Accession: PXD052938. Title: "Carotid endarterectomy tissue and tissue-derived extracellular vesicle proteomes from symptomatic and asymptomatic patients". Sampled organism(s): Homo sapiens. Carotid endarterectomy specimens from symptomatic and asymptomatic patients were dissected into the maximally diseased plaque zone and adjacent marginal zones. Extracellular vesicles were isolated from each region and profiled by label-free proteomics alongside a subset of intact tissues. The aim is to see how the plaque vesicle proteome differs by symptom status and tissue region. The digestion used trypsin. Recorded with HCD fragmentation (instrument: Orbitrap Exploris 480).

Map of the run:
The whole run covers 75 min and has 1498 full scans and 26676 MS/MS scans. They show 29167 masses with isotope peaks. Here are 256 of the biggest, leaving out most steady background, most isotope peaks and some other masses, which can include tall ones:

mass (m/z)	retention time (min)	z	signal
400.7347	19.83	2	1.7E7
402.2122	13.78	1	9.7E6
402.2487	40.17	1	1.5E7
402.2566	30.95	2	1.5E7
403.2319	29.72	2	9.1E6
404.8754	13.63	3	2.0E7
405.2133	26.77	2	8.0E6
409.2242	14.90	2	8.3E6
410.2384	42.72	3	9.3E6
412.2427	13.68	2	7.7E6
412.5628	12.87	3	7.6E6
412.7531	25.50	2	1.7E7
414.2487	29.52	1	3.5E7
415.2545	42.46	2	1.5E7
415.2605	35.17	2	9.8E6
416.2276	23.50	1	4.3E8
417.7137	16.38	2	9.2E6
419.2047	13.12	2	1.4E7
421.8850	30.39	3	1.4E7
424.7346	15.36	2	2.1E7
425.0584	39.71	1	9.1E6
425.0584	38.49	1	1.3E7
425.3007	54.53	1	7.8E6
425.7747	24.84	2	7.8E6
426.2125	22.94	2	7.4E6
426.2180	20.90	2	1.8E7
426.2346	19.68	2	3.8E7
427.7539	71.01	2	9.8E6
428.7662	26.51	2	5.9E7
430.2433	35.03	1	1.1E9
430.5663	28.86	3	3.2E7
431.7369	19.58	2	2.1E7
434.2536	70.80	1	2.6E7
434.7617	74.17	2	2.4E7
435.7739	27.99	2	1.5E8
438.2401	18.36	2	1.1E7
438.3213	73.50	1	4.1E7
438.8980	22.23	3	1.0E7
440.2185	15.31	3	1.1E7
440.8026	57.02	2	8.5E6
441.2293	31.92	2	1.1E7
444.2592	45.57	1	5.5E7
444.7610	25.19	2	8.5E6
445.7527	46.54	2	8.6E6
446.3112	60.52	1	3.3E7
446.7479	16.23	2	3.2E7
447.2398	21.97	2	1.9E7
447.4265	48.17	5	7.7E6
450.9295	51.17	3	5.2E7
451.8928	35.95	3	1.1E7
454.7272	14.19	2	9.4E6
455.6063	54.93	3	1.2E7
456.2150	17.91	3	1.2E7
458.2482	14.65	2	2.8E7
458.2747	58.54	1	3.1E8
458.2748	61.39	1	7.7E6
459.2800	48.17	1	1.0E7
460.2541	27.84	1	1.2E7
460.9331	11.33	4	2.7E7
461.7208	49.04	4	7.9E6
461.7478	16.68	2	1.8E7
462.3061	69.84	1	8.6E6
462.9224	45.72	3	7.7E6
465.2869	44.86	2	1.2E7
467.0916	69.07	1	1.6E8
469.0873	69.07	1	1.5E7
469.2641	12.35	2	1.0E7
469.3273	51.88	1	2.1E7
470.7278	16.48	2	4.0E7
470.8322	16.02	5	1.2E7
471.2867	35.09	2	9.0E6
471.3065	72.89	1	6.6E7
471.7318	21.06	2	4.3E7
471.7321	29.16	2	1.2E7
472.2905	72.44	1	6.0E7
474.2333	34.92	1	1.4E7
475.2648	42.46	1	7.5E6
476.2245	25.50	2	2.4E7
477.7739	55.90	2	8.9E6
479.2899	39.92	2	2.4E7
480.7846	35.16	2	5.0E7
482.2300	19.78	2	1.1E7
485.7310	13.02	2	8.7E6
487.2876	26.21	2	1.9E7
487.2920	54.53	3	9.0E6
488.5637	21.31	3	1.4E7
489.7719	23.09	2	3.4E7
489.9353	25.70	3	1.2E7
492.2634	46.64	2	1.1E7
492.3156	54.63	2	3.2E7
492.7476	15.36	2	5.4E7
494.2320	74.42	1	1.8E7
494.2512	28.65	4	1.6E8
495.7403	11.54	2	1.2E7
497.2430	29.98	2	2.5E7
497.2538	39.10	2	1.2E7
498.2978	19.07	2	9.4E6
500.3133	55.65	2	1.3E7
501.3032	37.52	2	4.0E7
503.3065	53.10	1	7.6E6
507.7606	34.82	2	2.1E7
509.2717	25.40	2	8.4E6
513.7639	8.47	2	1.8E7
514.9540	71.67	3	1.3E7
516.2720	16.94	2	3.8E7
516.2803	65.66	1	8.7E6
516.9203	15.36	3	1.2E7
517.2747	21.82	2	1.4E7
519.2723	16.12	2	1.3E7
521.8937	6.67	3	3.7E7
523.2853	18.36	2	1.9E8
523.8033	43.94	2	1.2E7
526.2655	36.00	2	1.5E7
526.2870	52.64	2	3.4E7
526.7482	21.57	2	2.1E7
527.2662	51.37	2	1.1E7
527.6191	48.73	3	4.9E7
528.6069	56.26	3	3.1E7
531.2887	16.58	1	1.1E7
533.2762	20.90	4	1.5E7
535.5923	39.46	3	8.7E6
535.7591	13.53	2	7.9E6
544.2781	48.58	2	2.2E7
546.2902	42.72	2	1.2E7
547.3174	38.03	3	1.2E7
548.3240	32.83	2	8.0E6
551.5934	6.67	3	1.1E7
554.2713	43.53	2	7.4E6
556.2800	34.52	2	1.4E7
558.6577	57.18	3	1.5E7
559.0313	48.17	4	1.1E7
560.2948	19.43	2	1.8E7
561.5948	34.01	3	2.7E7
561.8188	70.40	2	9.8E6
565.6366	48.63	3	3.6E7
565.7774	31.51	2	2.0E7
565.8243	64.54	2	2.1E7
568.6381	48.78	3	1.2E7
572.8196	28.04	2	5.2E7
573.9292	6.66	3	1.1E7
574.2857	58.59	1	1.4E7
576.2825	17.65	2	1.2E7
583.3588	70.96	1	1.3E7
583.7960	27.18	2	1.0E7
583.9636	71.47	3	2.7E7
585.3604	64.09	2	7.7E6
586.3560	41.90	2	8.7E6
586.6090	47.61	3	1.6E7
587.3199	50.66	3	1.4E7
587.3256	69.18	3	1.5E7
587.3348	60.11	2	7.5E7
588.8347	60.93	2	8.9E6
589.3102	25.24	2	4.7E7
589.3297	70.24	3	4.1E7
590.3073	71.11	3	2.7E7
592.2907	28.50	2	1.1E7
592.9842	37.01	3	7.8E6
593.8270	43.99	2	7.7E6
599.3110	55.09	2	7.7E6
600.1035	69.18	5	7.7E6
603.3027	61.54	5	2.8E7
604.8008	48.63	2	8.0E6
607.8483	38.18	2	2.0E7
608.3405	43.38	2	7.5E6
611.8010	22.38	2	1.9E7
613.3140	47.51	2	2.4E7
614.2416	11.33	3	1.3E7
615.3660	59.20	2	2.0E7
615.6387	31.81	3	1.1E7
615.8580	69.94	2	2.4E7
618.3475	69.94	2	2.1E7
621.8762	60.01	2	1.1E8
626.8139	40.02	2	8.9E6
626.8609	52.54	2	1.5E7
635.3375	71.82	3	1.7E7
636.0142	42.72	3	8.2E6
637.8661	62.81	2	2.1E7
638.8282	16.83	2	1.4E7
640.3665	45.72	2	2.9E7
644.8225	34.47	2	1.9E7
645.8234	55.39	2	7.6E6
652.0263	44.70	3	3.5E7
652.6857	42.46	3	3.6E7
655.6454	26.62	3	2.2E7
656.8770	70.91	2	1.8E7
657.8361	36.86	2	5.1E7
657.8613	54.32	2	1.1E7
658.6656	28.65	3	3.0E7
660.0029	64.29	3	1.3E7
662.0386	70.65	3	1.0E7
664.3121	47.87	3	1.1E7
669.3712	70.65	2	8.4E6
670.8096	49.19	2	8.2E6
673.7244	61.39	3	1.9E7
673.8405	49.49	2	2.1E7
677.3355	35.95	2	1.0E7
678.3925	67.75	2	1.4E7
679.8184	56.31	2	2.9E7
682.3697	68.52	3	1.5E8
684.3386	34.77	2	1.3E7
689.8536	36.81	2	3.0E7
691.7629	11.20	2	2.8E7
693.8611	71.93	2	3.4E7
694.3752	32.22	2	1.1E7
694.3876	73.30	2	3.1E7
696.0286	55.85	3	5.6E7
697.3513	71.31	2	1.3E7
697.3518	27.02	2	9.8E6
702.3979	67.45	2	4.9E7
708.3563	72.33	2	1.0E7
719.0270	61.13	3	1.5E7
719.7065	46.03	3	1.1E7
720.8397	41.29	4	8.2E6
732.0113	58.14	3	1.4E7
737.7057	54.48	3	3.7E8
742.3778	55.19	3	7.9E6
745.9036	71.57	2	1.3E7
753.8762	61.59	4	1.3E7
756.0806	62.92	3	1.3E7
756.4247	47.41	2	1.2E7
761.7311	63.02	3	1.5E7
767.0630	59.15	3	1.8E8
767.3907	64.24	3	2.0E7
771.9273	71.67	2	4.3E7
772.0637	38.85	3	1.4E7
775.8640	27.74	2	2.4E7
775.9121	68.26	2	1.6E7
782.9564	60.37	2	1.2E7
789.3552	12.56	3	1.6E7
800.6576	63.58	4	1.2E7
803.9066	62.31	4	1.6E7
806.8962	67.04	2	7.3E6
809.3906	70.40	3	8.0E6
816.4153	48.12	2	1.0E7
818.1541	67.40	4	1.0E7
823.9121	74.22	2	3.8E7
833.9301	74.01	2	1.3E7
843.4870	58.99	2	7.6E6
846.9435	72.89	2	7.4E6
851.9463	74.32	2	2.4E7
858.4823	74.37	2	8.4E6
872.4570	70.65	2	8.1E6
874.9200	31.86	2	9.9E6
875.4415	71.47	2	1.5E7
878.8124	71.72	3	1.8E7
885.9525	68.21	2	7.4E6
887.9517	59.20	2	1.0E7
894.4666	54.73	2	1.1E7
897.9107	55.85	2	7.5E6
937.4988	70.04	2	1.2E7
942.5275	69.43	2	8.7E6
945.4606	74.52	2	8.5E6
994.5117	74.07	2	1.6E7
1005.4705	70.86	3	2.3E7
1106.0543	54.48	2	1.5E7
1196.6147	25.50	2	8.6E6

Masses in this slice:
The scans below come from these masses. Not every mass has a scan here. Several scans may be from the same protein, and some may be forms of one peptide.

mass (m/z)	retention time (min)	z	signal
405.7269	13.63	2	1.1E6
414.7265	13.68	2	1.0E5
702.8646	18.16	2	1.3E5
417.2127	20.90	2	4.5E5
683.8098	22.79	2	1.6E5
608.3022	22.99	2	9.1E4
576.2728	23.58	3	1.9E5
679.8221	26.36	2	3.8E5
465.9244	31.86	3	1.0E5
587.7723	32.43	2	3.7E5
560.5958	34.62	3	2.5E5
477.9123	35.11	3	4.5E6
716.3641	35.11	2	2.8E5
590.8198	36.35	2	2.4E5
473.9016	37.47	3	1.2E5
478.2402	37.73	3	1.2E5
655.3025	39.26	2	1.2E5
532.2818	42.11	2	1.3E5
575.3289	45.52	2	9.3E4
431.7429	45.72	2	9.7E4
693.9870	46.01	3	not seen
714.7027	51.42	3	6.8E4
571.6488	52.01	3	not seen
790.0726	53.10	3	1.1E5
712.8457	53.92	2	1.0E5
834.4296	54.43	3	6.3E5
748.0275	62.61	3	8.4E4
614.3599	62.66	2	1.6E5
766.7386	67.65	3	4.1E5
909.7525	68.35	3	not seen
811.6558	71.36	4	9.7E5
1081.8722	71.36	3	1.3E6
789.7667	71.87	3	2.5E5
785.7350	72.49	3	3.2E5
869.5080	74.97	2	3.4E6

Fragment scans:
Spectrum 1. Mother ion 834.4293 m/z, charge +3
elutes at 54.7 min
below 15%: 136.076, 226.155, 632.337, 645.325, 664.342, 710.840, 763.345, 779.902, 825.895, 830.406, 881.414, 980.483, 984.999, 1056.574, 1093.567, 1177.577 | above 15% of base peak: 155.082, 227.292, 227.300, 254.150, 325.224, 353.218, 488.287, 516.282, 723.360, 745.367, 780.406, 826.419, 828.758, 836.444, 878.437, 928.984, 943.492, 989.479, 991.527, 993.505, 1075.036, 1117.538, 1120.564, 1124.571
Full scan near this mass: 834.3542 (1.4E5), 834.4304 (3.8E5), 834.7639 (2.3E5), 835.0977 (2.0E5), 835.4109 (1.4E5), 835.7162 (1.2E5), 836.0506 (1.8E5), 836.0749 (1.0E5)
Match: PGVVYEGQLISIQQYGHQEVTR [very strong]
Source protein: Fibronectin (FN1, P02751)
Identified fragments:
136.076 → imm(Y)
155.082 → b2
226.155 → a3
254.150 → b3
325.224 → a4
353.218 → b4
488.287 → a5
516.282 → b5
632.337 → y5
645.325 → b6
723.360 → y12++
779.902 → y13++
780.406 → y13++ M+1
826.419 → y7
828.758 → precursor-NH3+++
830.406 → b8
836.444 → y14++
928.984 → y16++
943.492 → b9
984.999 → y17-NH3++
989.479 → y8
993.505 → y17++
1056.574 → b10
1075.036 → y18++
1117.538 → y9
1124.571 → y19++

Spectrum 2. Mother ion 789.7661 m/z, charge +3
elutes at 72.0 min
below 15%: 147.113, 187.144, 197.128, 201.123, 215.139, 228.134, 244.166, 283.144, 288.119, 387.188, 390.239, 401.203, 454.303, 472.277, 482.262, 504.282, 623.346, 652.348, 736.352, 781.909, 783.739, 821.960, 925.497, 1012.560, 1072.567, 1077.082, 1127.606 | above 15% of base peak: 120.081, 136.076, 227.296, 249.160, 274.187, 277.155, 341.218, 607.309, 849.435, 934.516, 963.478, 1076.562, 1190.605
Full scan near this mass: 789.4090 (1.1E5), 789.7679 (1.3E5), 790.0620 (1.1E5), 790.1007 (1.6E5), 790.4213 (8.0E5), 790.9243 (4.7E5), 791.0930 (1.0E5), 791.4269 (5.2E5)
Match: ITEGVPQLLIVLTADRSGDDVR [strong]
Source protein: Collagen alpha-3(VI) chain (COL6A3, P12111)
Identified fragments:
187.144 → a2
197.128 → b2-H2O
215.139 → b2
274.187 → y2
288.119 → internal TEG
387.188 → internal TEGV
401.203 → b4
482.262 → b5-H2O
821.960 → y15++
934.516 → y17++
1012.560 → y19++
1077.082 → y20++
1127.606 → y21++
Likely also present: YFPAGNVVNEGFFEENVLPPK [z=3] - y1 147.113, y2 244.166, y3 341.218, y4 454.303, y8 925.497, y9 1072.567

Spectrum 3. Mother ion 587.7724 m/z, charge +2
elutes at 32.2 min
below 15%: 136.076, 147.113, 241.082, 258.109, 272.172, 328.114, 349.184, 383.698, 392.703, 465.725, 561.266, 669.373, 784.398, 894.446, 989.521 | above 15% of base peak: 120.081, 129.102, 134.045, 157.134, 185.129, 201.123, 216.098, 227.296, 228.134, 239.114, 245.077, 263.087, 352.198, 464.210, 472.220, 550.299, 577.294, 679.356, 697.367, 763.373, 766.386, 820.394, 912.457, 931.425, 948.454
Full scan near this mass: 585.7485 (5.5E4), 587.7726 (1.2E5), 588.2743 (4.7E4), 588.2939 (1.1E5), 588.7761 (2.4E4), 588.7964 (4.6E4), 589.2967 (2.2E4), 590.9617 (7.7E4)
Match: THLPTFSQED [very strong]
Source protein: Ectonucleotide pyrophosphatase/phosphodiesterase family member 1 (ENPP1, P22413)
Identified fragments:
120.081 → imm(F)
134.045 → y1
216.098 → internal SQ
239.114 → b2
245.077 → y2-H2O
258.109 → internal QE
263.087 → y2
349.184 → b6++
352.198 → b3
383.698 → b7-H2O++
392.703 → b7++
550.299 → b5
561.266 → internal PTFSQ
669.373 → a6
679.356 → b6-H2O
697.367 → b6
766.386 → b7-H2O
784.398 → b7
894.446 → b8-H2O
912.457 → b8
Likely also present: INQGWLDSSR [z=2] - b2 228.134, y4 464.210, y5 577.294, y6 763.373, y7 820.394, y8 948.454

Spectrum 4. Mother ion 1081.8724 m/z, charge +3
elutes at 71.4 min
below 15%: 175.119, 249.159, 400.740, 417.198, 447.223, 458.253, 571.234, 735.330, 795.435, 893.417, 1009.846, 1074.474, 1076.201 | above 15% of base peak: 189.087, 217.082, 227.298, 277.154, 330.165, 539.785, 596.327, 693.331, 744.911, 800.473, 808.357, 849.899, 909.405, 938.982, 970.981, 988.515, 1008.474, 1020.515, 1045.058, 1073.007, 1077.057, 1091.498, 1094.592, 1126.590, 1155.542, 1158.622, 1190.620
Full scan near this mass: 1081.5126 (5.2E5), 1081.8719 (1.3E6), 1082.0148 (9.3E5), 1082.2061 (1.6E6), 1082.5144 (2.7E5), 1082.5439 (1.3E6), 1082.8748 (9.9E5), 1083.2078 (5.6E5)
Match: SELSGNFEQVIVGM(+15.99)M(+15.99)TPTVLYDVQELRR [very strong]
Source protein: Annexin A4 (ANXA4, P09525)
Identified fragments:
175.119 → y1
189.087 → a2
217.082 → b2
330.165 → b3
400.740 → y6++
417.198 → b4
458.253 → y7++
539.785 → y8++
571.234 → b6-NH3
596.327 → y9++
735.330 → b7
744.911 → y12++
795.435 → y13++
800.473 → y6
938.982 → y16-CH4SO++
970.981 → y16++
988.515 → y17-CH4SO++
1009.846 → y26+++
1020.515 → y17++
1045.058 → y18-CH4SO++
1074.474 → b10-NH3
1076.201 → precursor-NH3+++
1077.057 → y18++
1091.498 → b10
1094.592 → y19-CH4SO++
1126.590 → y19++
1158.622 → y20-CH4SO++
1190.620 → y20++
Likely also present: IYTSPTWSAFVTDSSWSAR [z=2] - b2 277.154, y6 693.331, y7 808.357, y8 909.405, y9 1008.474, y10 1155.542

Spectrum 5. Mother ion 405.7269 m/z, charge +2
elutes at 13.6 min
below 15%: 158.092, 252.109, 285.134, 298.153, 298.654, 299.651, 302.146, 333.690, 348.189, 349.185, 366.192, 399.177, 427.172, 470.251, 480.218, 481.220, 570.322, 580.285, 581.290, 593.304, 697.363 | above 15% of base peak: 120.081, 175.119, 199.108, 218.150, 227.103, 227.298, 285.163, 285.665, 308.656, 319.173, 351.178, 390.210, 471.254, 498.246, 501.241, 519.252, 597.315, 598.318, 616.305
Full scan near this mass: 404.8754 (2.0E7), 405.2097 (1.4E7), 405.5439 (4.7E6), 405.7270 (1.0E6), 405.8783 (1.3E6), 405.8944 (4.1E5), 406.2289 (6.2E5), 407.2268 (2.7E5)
Match: HQVDLAK [weak]
Source protein: Dystonin (DST, Q03001), if the peptide is right
Identified fragments:
218.150 → y2
480.218 → b4
593.304 → b5
Likely also present: VNHFVPEAGSR [z=3] - y1 175.119, y3 319.173, b3 351.178, y4 390.210, b4 498.246, y5 519.252, b5 597.315, y6 616.305

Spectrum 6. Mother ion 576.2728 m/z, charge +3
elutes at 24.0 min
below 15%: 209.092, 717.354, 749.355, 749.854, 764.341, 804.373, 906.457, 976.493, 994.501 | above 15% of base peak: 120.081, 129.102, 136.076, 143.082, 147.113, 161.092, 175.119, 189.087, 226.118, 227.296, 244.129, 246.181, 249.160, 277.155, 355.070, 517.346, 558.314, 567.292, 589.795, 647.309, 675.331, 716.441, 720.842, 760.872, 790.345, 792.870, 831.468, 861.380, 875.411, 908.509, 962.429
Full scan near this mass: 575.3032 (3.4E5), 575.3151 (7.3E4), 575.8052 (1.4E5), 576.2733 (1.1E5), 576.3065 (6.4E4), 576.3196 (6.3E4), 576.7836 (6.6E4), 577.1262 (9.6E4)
Match: AASGFN(+0.98)AM(+15.99)EDAQTLRK [very strong]
Source protein: Annexin A4 (ANXA4, P09525)
Identified fragments:
120.081 → imm(F)
129.102 → y1-H2O
143.082 → b2
147.113 → y1
517.346 → y4
589.795 → y10++
647.309 → y11++
716.441 → y6
717.354 → y13-CH4SO++
720.842 → y12++
749.355 → y13++
749.854 → y13++ M+1
760.872 → y14-CH4SO++
792.870 → y14++
831.468 → y7

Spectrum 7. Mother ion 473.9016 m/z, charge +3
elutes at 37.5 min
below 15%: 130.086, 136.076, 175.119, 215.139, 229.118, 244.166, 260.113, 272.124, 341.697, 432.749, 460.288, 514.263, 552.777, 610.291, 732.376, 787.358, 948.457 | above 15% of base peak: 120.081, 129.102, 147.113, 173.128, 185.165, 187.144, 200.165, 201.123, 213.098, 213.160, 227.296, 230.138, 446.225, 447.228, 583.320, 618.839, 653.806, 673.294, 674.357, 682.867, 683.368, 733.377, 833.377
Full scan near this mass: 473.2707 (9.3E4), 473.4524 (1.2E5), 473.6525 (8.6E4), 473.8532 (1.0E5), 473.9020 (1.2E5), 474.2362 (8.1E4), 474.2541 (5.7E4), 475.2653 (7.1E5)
Match: LSDGVFKPDTFHG [very strong]
Source protein: Prolargin (PRELP, P51888)
Identified fragments:
120.081 → imm(F)
173.128 → a2
201.123 → b2
213.098 → y2
272.124 → internal DGV
552.777 → y10++
610.291 → y11++
653.806 → y12++
673.294 → y6
948.457 → y8

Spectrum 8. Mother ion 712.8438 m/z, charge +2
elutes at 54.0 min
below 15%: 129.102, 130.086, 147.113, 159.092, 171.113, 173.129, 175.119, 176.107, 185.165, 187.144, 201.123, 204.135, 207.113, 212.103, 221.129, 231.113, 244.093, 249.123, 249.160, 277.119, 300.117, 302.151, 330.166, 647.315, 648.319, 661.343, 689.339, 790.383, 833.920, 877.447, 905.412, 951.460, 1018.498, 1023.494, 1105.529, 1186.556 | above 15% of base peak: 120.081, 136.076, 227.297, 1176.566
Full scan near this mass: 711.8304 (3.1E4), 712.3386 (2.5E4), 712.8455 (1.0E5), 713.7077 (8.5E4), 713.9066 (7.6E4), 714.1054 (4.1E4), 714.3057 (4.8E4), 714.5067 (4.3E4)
Match: FTASLDEWTAGAR [very strong]
Source protein: Integrin alpha-10 (ITGA10, O75578)
Identified fragments:
120.081 → imm(F)
159.092 → imm(W)
175.119 → y1
221.129 → a2
231.113 → b2-H2O
249.123 → b2
302.151 → b3-H2O
661.343 → y6
790.383 → y7
905.412 → y8
1018.498 → y9
1105.529 → y10
1176.566 → y11

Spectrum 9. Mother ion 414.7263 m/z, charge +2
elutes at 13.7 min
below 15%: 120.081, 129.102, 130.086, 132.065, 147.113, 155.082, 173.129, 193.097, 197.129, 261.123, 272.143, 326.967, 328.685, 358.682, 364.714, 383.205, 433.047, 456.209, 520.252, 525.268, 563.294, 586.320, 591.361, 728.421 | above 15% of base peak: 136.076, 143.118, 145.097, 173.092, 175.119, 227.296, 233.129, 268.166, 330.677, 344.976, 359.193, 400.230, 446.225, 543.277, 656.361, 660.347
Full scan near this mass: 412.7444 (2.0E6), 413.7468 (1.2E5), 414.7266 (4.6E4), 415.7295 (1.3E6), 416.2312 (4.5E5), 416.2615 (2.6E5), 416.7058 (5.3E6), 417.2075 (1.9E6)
Match: ATLPSPDK [very strong]
Source protein: Ubiquitin-like modifier-activating enzyme 1 (UBA1, P22314)
Identified fragments:
129.102 → y1-H2O
130.086 → y1-NH3
145.097 → a2
147.113 → y1
155.082 → b2-H2O
173.092 → b2
268.166 → b3-H2O
272.143 → y5++
328.685 → y6++
359.193 → y3
446.225 → y4
525.268 → y5-H2O
543.277 → y5
656.361 → y6

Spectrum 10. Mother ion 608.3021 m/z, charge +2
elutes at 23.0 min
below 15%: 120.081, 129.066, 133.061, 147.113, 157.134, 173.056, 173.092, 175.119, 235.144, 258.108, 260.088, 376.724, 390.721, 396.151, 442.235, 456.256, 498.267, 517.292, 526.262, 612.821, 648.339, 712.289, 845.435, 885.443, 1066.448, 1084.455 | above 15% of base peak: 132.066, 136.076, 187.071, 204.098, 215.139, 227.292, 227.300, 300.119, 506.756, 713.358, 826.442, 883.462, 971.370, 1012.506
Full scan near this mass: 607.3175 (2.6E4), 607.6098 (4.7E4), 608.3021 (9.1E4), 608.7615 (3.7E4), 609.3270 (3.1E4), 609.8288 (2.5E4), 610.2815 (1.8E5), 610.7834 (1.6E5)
Match: ALRDGAELGEAGG [very strong]
Source protein: Mas-related G-protein coupled receptor member F (MRGPRF, Q96AM1)
Identified fragments:
133.061 → y2
157.134 → a2
204.098 → y3
258.108 → internal GAE
442.235 → b9++
456.256 → b4
506.756 → b10++
713.358 → b7
826.442 → b8
883.462 → b9
1012.506 → b10

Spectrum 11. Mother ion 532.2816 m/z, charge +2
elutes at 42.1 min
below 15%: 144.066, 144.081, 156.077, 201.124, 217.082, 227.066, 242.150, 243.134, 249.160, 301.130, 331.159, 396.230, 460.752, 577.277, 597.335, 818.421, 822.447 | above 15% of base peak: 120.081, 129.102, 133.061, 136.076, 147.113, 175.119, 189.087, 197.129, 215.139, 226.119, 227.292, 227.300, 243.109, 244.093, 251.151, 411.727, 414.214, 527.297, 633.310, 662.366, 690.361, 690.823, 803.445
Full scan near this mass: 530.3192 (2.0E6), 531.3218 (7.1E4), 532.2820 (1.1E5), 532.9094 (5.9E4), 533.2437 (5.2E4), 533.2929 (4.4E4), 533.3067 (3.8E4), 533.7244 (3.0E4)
Match: IHYLYLQN [very strong]
Source protein: Prolargin (PRELP, P51888)
Identified fragments:
133.061 → y1
136.076 → imm(Y)
243.109 → y2-H2O
244.093 → y2-NH3
251.151 → b2
414.214 → b3
527.297 → b4
577.277 → internal HYLY
662.366 → a5
690.361 → b5
803.445 → b6

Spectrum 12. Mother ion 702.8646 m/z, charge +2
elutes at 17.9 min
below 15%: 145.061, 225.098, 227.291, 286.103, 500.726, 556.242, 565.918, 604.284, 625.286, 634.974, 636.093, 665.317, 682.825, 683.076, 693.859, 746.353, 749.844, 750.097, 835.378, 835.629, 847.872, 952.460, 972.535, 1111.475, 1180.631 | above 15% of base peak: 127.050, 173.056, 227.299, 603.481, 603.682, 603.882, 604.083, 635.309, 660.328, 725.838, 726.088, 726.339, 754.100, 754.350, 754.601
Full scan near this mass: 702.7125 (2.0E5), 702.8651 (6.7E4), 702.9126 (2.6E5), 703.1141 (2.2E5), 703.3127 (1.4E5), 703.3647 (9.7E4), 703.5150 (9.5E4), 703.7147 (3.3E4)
Match: HSHAGELEALGGVK [very weak]
Source protein: Band 3 anion transport protein (SLC4A1, P02730), if the peptide is right
Identified fragments:
225.098 → b2
693.859 → precursor-H2O++
972.535 → y10
1180.631 → y12

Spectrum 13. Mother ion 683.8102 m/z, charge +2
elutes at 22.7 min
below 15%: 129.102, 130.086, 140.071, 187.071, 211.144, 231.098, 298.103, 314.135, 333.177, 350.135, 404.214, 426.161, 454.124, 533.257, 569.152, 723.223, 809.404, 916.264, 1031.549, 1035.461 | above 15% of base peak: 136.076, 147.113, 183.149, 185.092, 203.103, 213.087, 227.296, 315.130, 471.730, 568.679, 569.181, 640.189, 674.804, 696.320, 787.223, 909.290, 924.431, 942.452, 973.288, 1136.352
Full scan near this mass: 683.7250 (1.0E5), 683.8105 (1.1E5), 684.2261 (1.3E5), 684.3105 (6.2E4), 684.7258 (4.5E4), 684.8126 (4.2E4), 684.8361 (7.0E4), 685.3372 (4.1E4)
Match: QDAQDLYEAGEK [very strong]
Source protein: Annexin A4 (ANXA4, P09525)
Identified fragments:
129.102 → y1-H2O
130.086 → y1-NH3
136.076 → imm(Y)
147.113 → y1
298.103 → b3-NH3
315.130 → b3
333.177 → y3
404.214 → y4
426.161 → b4-NH3
533.257 → y5
674.804 → precursor-H2O++
696.320 → y6
809.404 → y7
924.431 → y8
1035.461 → y9-NH3

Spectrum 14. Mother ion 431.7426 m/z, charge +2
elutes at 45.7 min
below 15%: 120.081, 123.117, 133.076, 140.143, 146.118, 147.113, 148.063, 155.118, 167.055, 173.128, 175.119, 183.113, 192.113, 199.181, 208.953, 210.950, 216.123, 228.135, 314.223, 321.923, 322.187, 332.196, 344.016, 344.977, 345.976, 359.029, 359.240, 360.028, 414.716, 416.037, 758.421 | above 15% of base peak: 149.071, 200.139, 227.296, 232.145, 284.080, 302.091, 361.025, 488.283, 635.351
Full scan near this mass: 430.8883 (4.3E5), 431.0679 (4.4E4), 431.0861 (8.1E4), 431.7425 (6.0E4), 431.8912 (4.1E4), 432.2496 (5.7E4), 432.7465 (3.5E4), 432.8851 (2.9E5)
Match: NLFELAR [weak]
Identified fragments:
120.081 → imm(F)
175.119 → y1
200.139 → a2
228.135 → b2
359.240 → y3
488.283 → y4
635.351 → y5

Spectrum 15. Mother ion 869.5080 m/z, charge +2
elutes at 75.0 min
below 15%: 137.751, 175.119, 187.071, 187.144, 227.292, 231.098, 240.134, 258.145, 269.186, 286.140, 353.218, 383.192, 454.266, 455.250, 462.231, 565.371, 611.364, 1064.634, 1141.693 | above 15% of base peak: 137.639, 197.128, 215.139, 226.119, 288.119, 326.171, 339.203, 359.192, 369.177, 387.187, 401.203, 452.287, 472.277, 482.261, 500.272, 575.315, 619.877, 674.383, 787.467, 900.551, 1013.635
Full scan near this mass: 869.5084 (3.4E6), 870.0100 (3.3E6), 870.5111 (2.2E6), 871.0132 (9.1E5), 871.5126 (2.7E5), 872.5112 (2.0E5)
Against scan 2, this peptide measures about 629.28 Da lighter. The peaks in common include scan 2's b2 and b4. Moved by the same mass, divided by the ion's charge: that scan's y17++ to 619.877 (y11++ here).
Match: ITEGVPQLLIVLTADR [very strong]
Source protein: Collagen alpha-3(VI) chain (COL6A3, P12111)
Identified fragments:
175.119 → y1
187.071 → internal EG
187.144 → a2
197.128 → b2-H2O
215.139 → b2
226.119 → internal PQ
231.098 → internal TE
286.140 → internal EGV
288.119 → internal TEG
326.171 → b3-H2O
339.203 → internal PQL
383.192 → b4-H2O
387.187 → internal TEGV
401.203 → b4
452.287 → internal PQLL
462.231 → y4
472.277 → a5
482.261 → b5-H2O
500.272 → b5
565.371 → internal PQLLI
575.315 → y5
611.364 → y11-NH3++
619.877 → y11++
674.383 → y6
787.467 → y7
900.551 → y8
1013.635 → y9
1064.634 → b10
1141.693 → y10

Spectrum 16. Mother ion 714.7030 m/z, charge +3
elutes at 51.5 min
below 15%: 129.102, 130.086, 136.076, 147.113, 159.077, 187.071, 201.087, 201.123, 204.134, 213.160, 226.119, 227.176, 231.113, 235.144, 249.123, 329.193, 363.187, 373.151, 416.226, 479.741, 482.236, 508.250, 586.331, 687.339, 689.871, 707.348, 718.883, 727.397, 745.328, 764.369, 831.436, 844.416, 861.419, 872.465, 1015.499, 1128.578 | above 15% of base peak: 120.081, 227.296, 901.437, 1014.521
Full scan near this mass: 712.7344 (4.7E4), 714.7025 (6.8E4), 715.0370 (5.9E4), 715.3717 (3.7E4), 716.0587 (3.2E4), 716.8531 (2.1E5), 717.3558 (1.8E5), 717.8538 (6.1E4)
Match: GAQGPAGPAGPPGLIGEQ(+0.98)GISGPR [strong]
Source protein: Collagen alpha-3(VI) chain (COL6A3, P12111)
Identified fragments:
226.119 → internal GPA
329.193 → y3
416.226 → y4
482.236 → b6
586.331 → y6
689.871 → y14++
707.348 → b9
764.369 → b10
844.416 → y8
861.419 → b11
901.437 → y9
1014.521 → y10
1015.499 → b13
1128.578 → b14

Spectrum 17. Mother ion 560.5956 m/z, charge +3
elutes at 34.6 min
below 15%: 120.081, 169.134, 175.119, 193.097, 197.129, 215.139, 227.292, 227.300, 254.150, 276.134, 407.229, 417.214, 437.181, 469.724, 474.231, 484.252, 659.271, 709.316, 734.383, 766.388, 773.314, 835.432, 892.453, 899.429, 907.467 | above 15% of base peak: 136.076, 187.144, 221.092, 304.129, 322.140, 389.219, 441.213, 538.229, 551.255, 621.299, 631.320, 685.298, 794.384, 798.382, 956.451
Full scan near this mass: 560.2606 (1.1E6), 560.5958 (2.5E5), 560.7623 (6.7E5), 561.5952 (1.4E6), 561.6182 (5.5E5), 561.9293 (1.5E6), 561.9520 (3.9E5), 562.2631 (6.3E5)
Match: TRPEFYLNSYM(+15.99)N(+0.98)K [moderate]
Source protein: Collagen alpha-3(VI) chain (COL6A3, P12111), if the peptide is right
Identified fragments:
120.081 → imm(F)
136.076 → imm(Y)
484.252 → b4
631.320 → b5
659.271 → y5
709.316 → y6-CH4SO
766.388 → a6
773.314 → y6
794.384 → b6
907.467 → b7

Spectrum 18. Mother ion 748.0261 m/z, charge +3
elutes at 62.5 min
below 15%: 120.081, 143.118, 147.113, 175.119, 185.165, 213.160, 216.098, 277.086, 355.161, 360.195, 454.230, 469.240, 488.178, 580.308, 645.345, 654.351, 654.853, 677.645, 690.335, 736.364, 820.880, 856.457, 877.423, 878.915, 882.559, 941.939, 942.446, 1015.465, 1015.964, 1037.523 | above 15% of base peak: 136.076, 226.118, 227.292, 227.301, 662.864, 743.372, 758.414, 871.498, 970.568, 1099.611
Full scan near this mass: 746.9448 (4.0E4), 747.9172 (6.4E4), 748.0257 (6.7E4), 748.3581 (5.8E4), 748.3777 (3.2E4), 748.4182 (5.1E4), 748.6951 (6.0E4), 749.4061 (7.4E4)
Match: VIM(+15.99)ELFDN(+0.98)DQVGKDEFLGR [weak]; else VIM(+15.99)ELFDNDQ(+0.98)VGKDEFLGR [very weak]
The site of the modification is ambiguous.
Source protein: Myoferlin (MYOF, Q9NZM1), if the peptide is right
Identified fragments (first sequence):
120.081 → imm(F)
175.119 → y1
185.165 → a2
213.160 → b2
360.195 → b3
736.364 → y6
820.880 → y14++
877.423 → y15++
941.939 → y16++
942.446 → y16++ M+1
1015.465 → y17++
1015.964 → y17++ M+1

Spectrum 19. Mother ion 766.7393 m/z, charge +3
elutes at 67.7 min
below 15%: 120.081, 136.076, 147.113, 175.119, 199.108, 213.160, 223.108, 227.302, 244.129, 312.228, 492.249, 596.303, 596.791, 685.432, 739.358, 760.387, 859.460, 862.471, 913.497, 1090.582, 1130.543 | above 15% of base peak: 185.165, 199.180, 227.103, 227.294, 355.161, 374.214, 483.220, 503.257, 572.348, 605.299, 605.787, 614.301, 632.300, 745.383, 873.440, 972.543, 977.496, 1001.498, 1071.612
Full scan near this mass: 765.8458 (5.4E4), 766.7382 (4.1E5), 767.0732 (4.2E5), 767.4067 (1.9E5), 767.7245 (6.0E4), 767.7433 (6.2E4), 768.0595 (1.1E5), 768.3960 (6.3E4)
Match: IVVLM(+15.99)LTGEVPEQQLEEAQR [very strong]
Source protein: Collagen alpha-3(VI) chain (COL6A3, P12111)
Identified fragments:
175.119 → y1
185.165 → a2
199.108 → internal PE-CO
213.160 → b2
227.103 → internal PE
312.228 → b3
355.161 → internal PEQ
374.214 → y3
483.220 → internal PEQQ
492.249 → y8-H2O++
503.257 → y4
572.348 → b5
596.303 → internal PEQQL
605.299 → y10-H2O++
605.787 → y10-NH3++
614.301 → y10++
632.300 → y5
685.432 → b6
745.383 → y6
873.440 → y7
972.543 → b9
1001.498 → y8
1071.612 → b10
1130.543 → y9

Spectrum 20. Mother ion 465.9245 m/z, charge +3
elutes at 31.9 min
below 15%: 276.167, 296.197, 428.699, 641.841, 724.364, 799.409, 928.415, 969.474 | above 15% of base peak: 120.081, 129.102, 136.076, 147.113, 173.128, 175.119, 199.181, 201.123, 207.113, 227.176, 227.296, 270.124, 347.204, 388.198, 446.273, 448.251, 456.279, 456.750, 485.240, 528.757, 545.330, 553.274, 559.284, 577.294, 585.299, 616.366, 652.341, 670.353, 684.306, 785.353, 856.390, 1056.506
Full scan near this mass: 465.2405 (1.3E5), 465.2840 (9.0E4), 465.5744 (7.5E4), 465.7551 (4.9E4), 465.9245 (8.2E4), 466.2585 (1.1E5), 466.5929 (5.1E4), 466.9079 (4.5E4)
Match: LLLSLHWDWGR [very strong]
Source protein: Putative uncharacterized protein FLJ26174 (Q6ZPA2)
Identified fragments:
175.119 → y1
199.181 → a2
227.176 → b2
428.699 → y6++
485.240 → y7++
528.757 → y8++
585.299 → y9++
641.841 → y10++
856.390 → y6
969.474 → y7
1056.506 → y8

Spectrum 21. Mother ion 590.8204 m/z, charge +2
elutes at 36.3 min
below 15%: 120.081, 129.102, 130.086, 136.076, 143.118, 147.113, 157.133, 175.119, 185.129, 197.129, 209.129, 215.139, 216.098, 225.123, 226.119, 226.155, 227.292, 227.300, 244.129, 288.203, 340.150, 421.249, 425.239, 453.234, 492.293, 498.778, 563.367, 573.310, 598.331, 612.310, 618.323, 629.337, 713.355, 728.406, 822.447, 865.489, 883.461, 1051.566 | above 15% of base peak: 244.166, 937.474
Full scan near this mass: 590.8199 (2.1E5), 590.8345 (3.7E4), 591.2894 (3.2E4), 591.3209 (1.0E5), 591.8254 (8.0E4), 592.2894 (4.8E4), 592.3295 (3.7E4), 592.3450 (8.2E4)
Match: no confident match

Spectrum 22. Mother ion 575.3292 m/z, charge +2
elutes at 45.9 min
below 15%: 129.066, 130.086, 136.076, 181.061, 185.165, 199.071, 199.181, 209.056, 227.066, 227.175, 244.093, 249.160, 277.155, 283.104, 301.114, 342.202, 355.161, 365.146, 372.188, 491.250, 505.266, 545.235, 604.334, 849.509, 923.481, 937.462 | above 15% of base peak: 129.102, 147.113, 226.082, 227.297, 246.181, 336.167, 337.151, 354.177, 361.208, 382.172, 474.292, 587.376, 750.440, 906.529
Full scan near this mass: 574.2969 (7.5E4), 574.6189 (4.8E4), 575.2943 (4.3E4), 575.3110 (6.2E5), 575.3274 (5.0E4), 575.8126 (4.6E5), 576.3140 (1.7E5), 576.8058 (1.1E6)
Match: SASAVFILDVK [strong]
Identified fragments:
129.102 → y1-H2O
130.086 → y1-NH3
147.113 → y1
246.181 → y2
342.202 → internal ILD
361.208 → y3
474.292 → y4
587.376 → y5

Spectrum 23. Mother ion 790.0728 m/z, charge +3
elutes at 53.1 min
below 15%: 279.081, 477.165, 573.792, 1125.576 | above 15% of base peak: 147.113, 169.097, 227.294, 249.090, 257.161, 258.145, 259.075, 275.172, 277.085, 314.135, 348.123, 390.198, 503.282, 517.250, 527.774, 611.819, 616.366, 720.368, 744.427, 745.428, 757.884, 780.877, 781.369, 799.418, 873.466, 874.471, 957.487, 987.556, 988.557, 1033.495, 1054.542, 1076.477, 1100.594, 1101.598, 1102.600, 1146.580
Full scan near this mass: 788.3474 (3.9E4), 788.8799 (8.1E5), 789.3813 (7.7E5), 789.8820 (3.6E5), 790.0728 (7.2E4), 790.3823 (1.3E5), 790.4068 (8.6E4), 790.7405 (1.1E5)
Match: YRSEALPTDLPAPSAPDLTEPK [strong]
Source protein: Glucosidase 2 subunit beta (PRKCSH, P14314)
Identified fragments:
147.113 → y1
314.135 → internal PTD
517.250 → b9++
527.774 → y10++
573.792 → b10++
611.819 → y12++
720.368 → b6
799.418 → y7
957.487 → y9
1033.495 → b9
1054.542 → y10
1125.576 → y11
1146.580 → b10
Likely also present: M(+15.99)EAENLEQLIDQK [z=2] - y2 275.172, b2 277.085, b3 348.123, y3 390.198, b4 477.165, y4 503.282, y5 616.366, y6 744.427, y7 873.466, y9 1100.594

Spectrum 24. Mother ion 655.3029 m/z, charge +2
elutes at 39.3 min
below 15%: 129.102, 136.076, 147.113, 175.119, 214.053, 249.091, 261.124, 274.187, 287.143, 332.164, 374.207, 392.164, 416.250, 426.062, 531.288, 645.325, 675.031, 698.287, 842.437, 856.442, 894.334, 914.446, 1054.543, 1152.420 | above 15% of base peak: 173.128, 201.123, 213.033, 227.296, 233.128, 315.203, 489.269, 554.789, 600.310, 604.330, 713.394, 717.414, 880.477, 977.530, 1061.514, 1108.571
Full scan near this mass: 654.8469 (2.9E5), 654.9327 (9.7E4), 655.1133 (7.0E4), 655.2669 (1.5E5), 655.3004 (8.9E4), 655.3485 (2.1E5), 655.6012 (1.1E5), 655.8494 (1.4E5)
Match: TM(+15.99)FSLDTYSTK [strong]
Source protein: Collagen alpha-3(VI) chain (COL6A3, P12111)
Identified fragments:
129.102 → y1-H2O
136.076 → imm(Y)
147.113 → y1
249.091 → b2
914.446 → y8
1061.514 → y9
Likely also present: TVMPYISTTPAK [z=2] - b2 201.123, y3 315.203, b3 332.164, y4 416.250, y6 604.330, y7 717.414, y8 880.477, y9 977.530, y10 1108.571

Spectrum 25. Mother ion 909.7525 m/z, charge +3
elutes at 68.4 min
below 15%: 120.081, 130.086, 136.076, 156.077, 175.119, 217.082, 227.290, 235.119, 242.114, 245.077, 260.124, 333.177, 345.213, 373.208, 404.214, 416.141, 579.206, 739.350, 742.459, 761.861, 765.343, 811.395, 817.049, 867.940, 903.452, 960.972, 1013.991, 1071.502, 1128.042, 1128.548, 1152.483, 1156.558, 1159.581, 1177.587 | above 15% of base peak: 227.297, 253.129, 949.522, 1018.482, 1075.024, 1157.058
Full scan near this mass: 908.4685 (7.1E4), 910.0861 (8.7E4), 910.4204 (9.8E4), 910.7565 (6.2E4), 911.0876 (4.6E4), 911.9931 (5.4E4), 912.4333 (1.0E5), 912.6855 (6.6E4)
Match: DEGNYLDDALVRQDAQDLYEAGEK [strong]
Source protein: Annexin A4 (ANXA4, P09525)
Identified fragments:
130.086 → y1-NH3
136.076 → imm(Y)
217.082 → a2
245.077 → b2
333.177 → y3
404.214 → y4
416.141 → b4
579.206 → b5
761.861 → y13++
811.395 → y14++
867.940 → y15++
903.452 → y16++
960.972 → y17++
1018.482 → y18++
1075.024 → y19++
1156.558 → y20++
1157.058 → y20++ M+1

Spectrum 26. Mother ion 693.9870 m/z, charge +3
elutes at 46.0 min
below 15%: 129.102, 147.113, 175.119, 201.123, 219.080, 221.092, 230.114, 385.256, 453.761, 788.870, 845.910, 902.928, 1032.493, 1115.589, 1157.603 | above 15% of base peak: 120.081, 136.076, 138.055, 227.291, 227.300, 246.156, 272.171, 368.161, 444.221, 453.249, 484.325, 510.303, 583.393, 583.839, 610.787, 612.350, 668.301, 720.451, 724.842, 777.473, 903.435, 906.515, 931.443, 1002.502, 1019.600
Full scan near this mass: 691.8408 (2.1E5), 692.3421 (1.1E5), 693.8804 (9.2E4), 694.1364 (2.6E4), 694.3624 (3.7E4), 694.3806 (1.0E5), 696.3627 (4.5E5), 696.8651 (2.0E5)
Match: AM(+15.99)GN(+0.98)LQIDFADPSRADDAR [moderate]; else AM(+15.99)GNLQ(+0.98)IDFADPSRADDAR [very weak]
The site of the modification is ambiguous.
Source protein: Guanine nucleotide-binding protein G(i) subunit alpha-2 (GNAI2, P04899), if the peptide is right
Identified fragments (first sequence):
120.081 → imm(F)
175.119 → y1
219.080 → b2
246.156 → y2
444.221 → y8++
610.787 → y11++
668.301 → y12++
724.842 → y13++
788.870 → y14++
902.928 → y16++
903.435 → y16++ M+1
931.443 → y17++

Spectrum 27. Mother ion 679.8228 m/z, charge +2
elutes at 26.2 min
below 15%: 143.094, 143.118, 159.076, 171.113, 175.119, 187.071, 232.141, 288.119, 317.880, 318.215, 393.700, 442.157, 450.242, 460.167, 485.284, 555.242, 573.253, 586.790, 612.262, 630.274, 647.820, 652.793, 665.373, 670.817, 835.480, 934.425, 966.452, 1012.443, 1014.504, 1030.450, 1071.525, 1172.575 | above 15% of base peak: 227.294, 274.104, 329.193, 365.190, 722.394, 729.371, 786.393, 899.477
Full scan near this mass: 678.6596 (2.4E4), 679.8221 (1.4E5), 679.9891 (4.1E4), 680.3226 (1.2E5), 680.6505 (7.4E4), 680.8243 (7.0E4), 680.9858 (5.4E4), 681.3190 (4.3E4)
Match: GETGDLGPM(+15.99)GVPGR [very strong]
Source protein: Collagen alpha-3(VI) chain (COL6A3, P12111)
Identified fragments:
143.118 → internal LG-CO
159.076 → a2
171.113 → internal LG
175.119 → y1
187.071 → b2
232.141 → y2
274.104 → internal TGD
288.119 → b3
329.193 → y3
365.190 → y7++
393.700 → y8++
442.157 → b5-H2O
450.242 → y9++
460.167 → b5
485.284 → y5
555.242 → b6-H2O
573.253 → b6
586.790 → y12++
612.262 → b7-H2O
630.274 → b7
647.820 → precursor-CH4SO++
665.373 → y7-CH4SO
670.817 → precursor-H2O++
722.394 → y8-CH4SO
729.371 → y7
786.393 → y8
835.480 → y9-CH4SO
899.477 → y9
966.452 → b11-CH4SO
1012.443 → b11-H2O
1014.504 → y10
1030.450 → b11
1071.525 → y11
1172.575 → y12

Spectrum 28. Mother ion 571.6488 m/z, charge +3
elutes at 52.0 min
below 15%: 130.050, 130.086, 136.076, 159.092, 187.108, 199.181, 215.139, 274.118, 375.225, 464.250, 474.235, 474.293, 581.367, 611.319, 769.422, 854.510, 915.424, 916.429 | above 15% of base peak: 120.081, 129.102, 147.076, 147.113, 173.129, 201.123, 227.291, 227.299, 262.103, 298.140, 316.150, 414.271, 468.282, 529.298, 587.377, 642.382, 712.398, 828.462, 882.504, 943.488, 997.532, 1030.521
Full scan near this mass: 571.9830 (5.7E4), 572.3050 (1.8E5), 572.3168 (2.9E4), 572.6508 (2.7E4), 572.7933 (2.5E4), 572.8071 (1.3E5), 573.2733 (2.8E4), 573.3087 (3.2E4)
Match: KLEPISN(+0.98)DDLLVVEK [strong]
Source protein: Myoferlin (MYOF, Q9NZM1)
Identified fragments:
129.102 → y1-H2O
130.086 → y1-NH3
147.113 → y1
375.225 → y3
468.282 → b4
474.293 → y4
581.367 → b5
587.377 → y5
611.319 → b11-H2O++

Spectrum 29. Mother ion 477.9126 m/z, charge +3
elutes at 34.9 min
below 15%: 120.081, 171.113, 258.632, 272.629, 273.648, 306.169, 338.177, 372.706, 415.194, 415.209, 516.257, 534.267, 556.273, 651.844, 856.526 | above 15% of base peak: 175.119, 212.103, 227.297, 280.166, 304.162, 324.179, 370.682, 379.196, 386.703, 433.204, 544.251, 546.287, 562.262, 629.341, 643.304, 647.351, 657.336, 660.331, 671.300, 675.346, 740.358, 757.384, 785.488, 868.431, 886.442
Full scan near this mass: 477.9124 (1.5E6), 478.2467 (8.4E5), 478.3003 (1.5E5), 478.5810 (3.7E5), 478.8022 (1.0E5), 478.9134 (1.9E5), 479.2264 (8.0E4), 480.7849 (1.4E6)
Match: EFRELPNIEER [very strong]
Source protein: Collagen alpha-3(VI) chain (COL6A3, P12111)
Identified fragments:
120.081 → imm(F)
175.119 → y1
212.103 → internal PN
272.629 → b4-H2O++
273.648 → y4++
304.162 → y2
338.177 → b5++
370.682 → y6-NH3++
379.196 → y6++
386.703 → b6++
415.194 → y3-H2O
415.209 → b3-H2O
433.204 → y3
534.267 → a4
544.251 → b4-H2O
546.287 → y4
556.273 → b9-NH3++
562.262 → b4
643.304 → y5-NH3
647.351 → a5
651.844 → y10++
657.336 → b5-H2O
660.331 → y5
675.346 → b5
740.358 → y6-NH3
757.384 → y6
868.431 → b7-H2O
886.442 → b7

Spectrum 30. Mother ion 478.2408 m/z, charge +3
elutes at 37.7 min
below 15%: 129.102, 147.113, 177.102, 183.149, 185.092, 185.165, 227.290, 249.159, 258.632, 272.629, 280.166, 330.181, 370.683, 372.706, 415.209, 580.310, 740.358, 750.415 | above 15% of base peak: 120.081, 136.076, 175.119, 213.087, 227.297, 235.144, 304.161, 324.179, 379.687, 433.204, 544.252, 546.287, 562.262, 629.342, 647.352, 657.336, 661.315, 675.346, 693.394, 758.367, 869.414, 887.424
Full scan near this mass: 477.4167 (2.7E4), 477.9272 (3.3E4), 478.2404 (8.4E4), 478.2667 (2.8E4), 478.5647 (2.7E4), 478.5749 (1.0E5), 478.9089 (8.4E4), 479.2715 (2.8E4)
Relative to scan 29, this peptide measures about 0.98 Da heavier. The peaks in common include that scan's b4, b5, y1, y2, y3 and y4. Shifted by that mass, divided by the ion's charge: that scan's b7 to 887.424, y5 to 661.315, y6 to 758.367, y6++ to 379.687.
Match: EFRELPN(+0.98)IEER [very strong]
Source protein: Collagen alpha-3(VI) chain (COL6A3, P12111)
Identified fragments:
120.081 → imm(F)
175.119 → y1
185.092 → internal PN(+0.98)-CO
213.087 → internal PN(+0.98)
272.629 → b4-H2O++
304.161 → y2
370.683 → y6-H2O++
379.687 → y6++
415.209 → b3-H2O
433.204 → y3
544.252 → b4-H2O
546.287 → y4
562.262 → b4
647.352 → a5
657.336 → b5-H2O
661.315 → y5
675.346 → b5
740.358 → y6-H2O
758.367 → y6
869.414 → b7-H2O
887.424 → b7

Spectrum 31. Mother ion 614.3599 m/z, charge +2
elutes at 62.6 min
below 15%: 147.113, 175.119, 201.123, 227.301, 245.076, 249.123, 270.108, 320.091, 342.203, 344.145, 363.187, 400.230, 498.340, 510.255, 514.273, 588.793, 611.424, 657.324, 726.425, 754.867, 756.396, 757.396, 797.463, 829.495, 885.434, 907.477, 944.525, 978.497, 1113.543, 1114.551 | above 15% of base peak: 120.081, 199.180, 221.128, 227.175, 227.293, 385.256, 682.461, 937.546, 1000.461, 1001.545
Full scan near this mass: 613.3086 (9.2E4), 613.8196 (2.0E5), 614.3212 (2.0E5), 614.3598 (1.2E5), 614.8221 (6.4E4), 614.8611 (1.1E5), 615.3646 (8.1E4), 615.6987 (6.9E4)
Match: LIGN(+0.98)M(+15.99)ALLPIR [very strong]
Source protein: Actin-related protein 2/3 complex subunit 3 (ARPC3, O15145)
Identified fragments:
175.119 → y1
199.180 → a2
227.175 → b2
320.091 → internal GN(+0.98)M(+15.99)
385.256 → y3
498.340 → y4
611.424 → y5
682.461 → y6
829.495 → y7
937.546 → y9-CH4SO
944.525 → y8
1001.545 → y9

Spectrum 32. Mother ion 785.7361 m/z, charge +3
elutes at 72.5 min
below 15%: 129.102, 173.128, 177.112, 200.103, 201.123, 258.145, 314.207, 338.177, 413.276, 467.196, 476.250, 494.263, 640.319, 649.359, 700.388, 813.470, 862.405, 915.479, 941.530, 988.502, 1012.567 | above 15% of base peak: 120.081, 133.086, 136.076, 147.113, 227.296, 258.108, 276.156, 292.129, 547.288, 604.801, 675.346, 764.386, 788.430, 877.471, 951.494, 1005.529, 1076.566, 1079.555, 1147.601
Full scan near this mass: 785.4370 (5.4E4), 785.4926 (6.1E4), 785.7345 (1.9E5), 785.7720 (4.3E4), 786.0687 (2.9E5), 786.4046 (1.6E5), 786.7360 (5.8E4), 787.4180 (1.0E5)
Match: KAEAFQLYQEAAQLDM(+15.99)LLEK [very strong]
Source protein: Flotillin-1 (FLOT1, O75955)
Identified fragments:
120.081 → imm(F)
129.102 → y1-H2O
136.076 → imm(Y)
147.113 → y1
200.103 → internal AQ
258.108 → internal QE
258.145 → y2-H2O
276.156 → y2
292.129 → internal YQ
338.177 → b6++
476.250 → b8++
494.263 → y8-H2O++
547.288 → b5
604.801 → b10++
640.319 → b11++
649.359 → y5
675.346 → b6
700.388 → y6-CH4SO
764.386 → y6
788.430 → b7
813.470 → y7-CH4SO
877.471 → y7
941.530 → y8-CH4SO
951.494 → b8
988.502 → y8-NH3
1005.529 → y8
1012.567 → y9-CH4SO
1076.566 → y9
1079.555 → b9
1147.601 → y10

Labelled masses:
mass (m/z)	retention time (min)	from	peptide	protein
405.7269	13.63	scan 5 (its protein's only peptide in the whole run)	HQVDLAK (only a guess)	DST, if the peptide is right (rests on one peptide)
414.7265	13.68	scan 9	ATLPSPDK	UBA1
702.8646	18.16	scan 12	HSHAGELEALGGVK (only a guess)	SLC4A1, if the peptide is right
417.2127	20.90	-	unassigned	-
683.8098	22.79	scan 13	QDAQDLYEAGEK	ANXA4
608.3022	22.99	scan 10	ALRDGAELGEAGG	MRGPRF
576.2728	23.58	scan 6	AASGFN(+0.98)AM(+15.99)EDAQTLRK	ANXA4
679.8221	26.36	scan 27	GETGDLGPM(+15.99)GVPGR	COL6A3
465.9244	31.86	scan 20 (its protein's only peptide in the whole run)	LLLSLHWDWGR	Putative uncharacterized protein FLJ26174 (Q6ZPA2) (rests on one peptide)
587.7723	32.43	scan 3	THLPTFSQED	ENPP1
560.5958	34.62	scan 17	TRPEFYLNSYM(+15.99)N(+0.98)K (uncertain)	COL6A3, if the peptide is right
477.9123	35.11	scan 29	EFRELPNIEER	COL6A3
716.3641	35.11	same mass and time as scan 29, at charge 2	EFRELPNIEER	COL6A3
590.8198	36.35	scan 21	unassigned	-
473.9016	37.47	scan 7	LSDGVFKPDTFHG	PRELP
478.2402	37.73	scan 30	EFRELPN(+0.98)IEER	COL6A3
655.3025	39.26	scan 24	TM(+15.99)FSLDTYSTK	COL6A3
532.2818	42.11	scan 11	IHYLYLQN	PRELP
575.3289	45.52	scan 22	SASAVFILDVK	-
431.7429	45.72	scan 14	NLFELAR (uncertain)	-
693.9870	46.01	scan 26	AM(+15.99)GN(+0.98)LQIDFADPSRADDAR (uncertain)	GNAI2, if the peptide is right
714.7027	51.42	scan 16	GAQGPAGPAGPPGLIGEQ(+0.98)GISGPR	COL6A3
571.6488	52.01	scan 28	KLEPISN(+0.98)DDLLVVEK	MYOF
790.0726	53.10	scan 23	YRSEALPTDLPAPSAPDLTEPK	PRKCSH
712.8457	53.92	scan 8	FTASLDEWTAGAR	ITGA10
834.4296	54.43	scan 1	PGVVYEGQLISIQQYGHQEVTR	FN1
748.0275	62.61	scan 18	VIM(+15.99)ELFDN(+0.98)DQVGKDEFLGR (uncertain)	MYOF, if the peptide is right
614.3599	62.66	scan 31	LIGN(+0.98)M(+15.99)ALLPIR	ARPC3
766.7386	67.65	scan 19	IVVLM(+15.99)LTGEVPEQQLEEAQR	COL6A3
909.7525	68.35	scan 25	DEGNYLDDALVRQDAQDLYEAGEK	ANXA4
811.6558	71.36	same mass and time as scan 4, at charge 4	SELSGNFEQVIVGM(+15.99)M(+15.99)TPTVLYDVQELRR	ANXA4
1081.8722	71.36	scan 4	SELSGNFEQVIVGM(+15.99)M(+15.99)TPTVLYDVQELRR	ANXA4
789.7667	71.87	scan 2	ITEGVPQLLIVLTADRSGDDVR	COL6A3
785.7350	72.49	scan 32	KAEAFQLYQEAAQLDM(+15.99)LLEK	FLOT1
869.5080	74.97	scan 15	ITEGVPQLLIVLTADR	COL6A3

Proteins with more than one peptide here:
- Scans 2, 15, 16, 19, 24, 27, 29 and 30: 7 peptides of Collagen alpha-3(VI) chain (COL6A3, P12111). These scans cover residues 292-302, 1128-1149, 1598-1608, 2171-2184, 2228-2251 and 2738-2757 of its 3177 residues. Scan 17 may belong here too.
- Scans 4, 6, 13 and 25: 4 peptides of Annexin A4 (ANXA4, P09525). These scans cover residues 10-25, 70-97 and 161-184 of its 319 residues.
- Scans 7 and 11: 2 peptides of Prolargin (PRELP, P51888). These scans cover residues 104-111 and 207-219 of its 382 residues.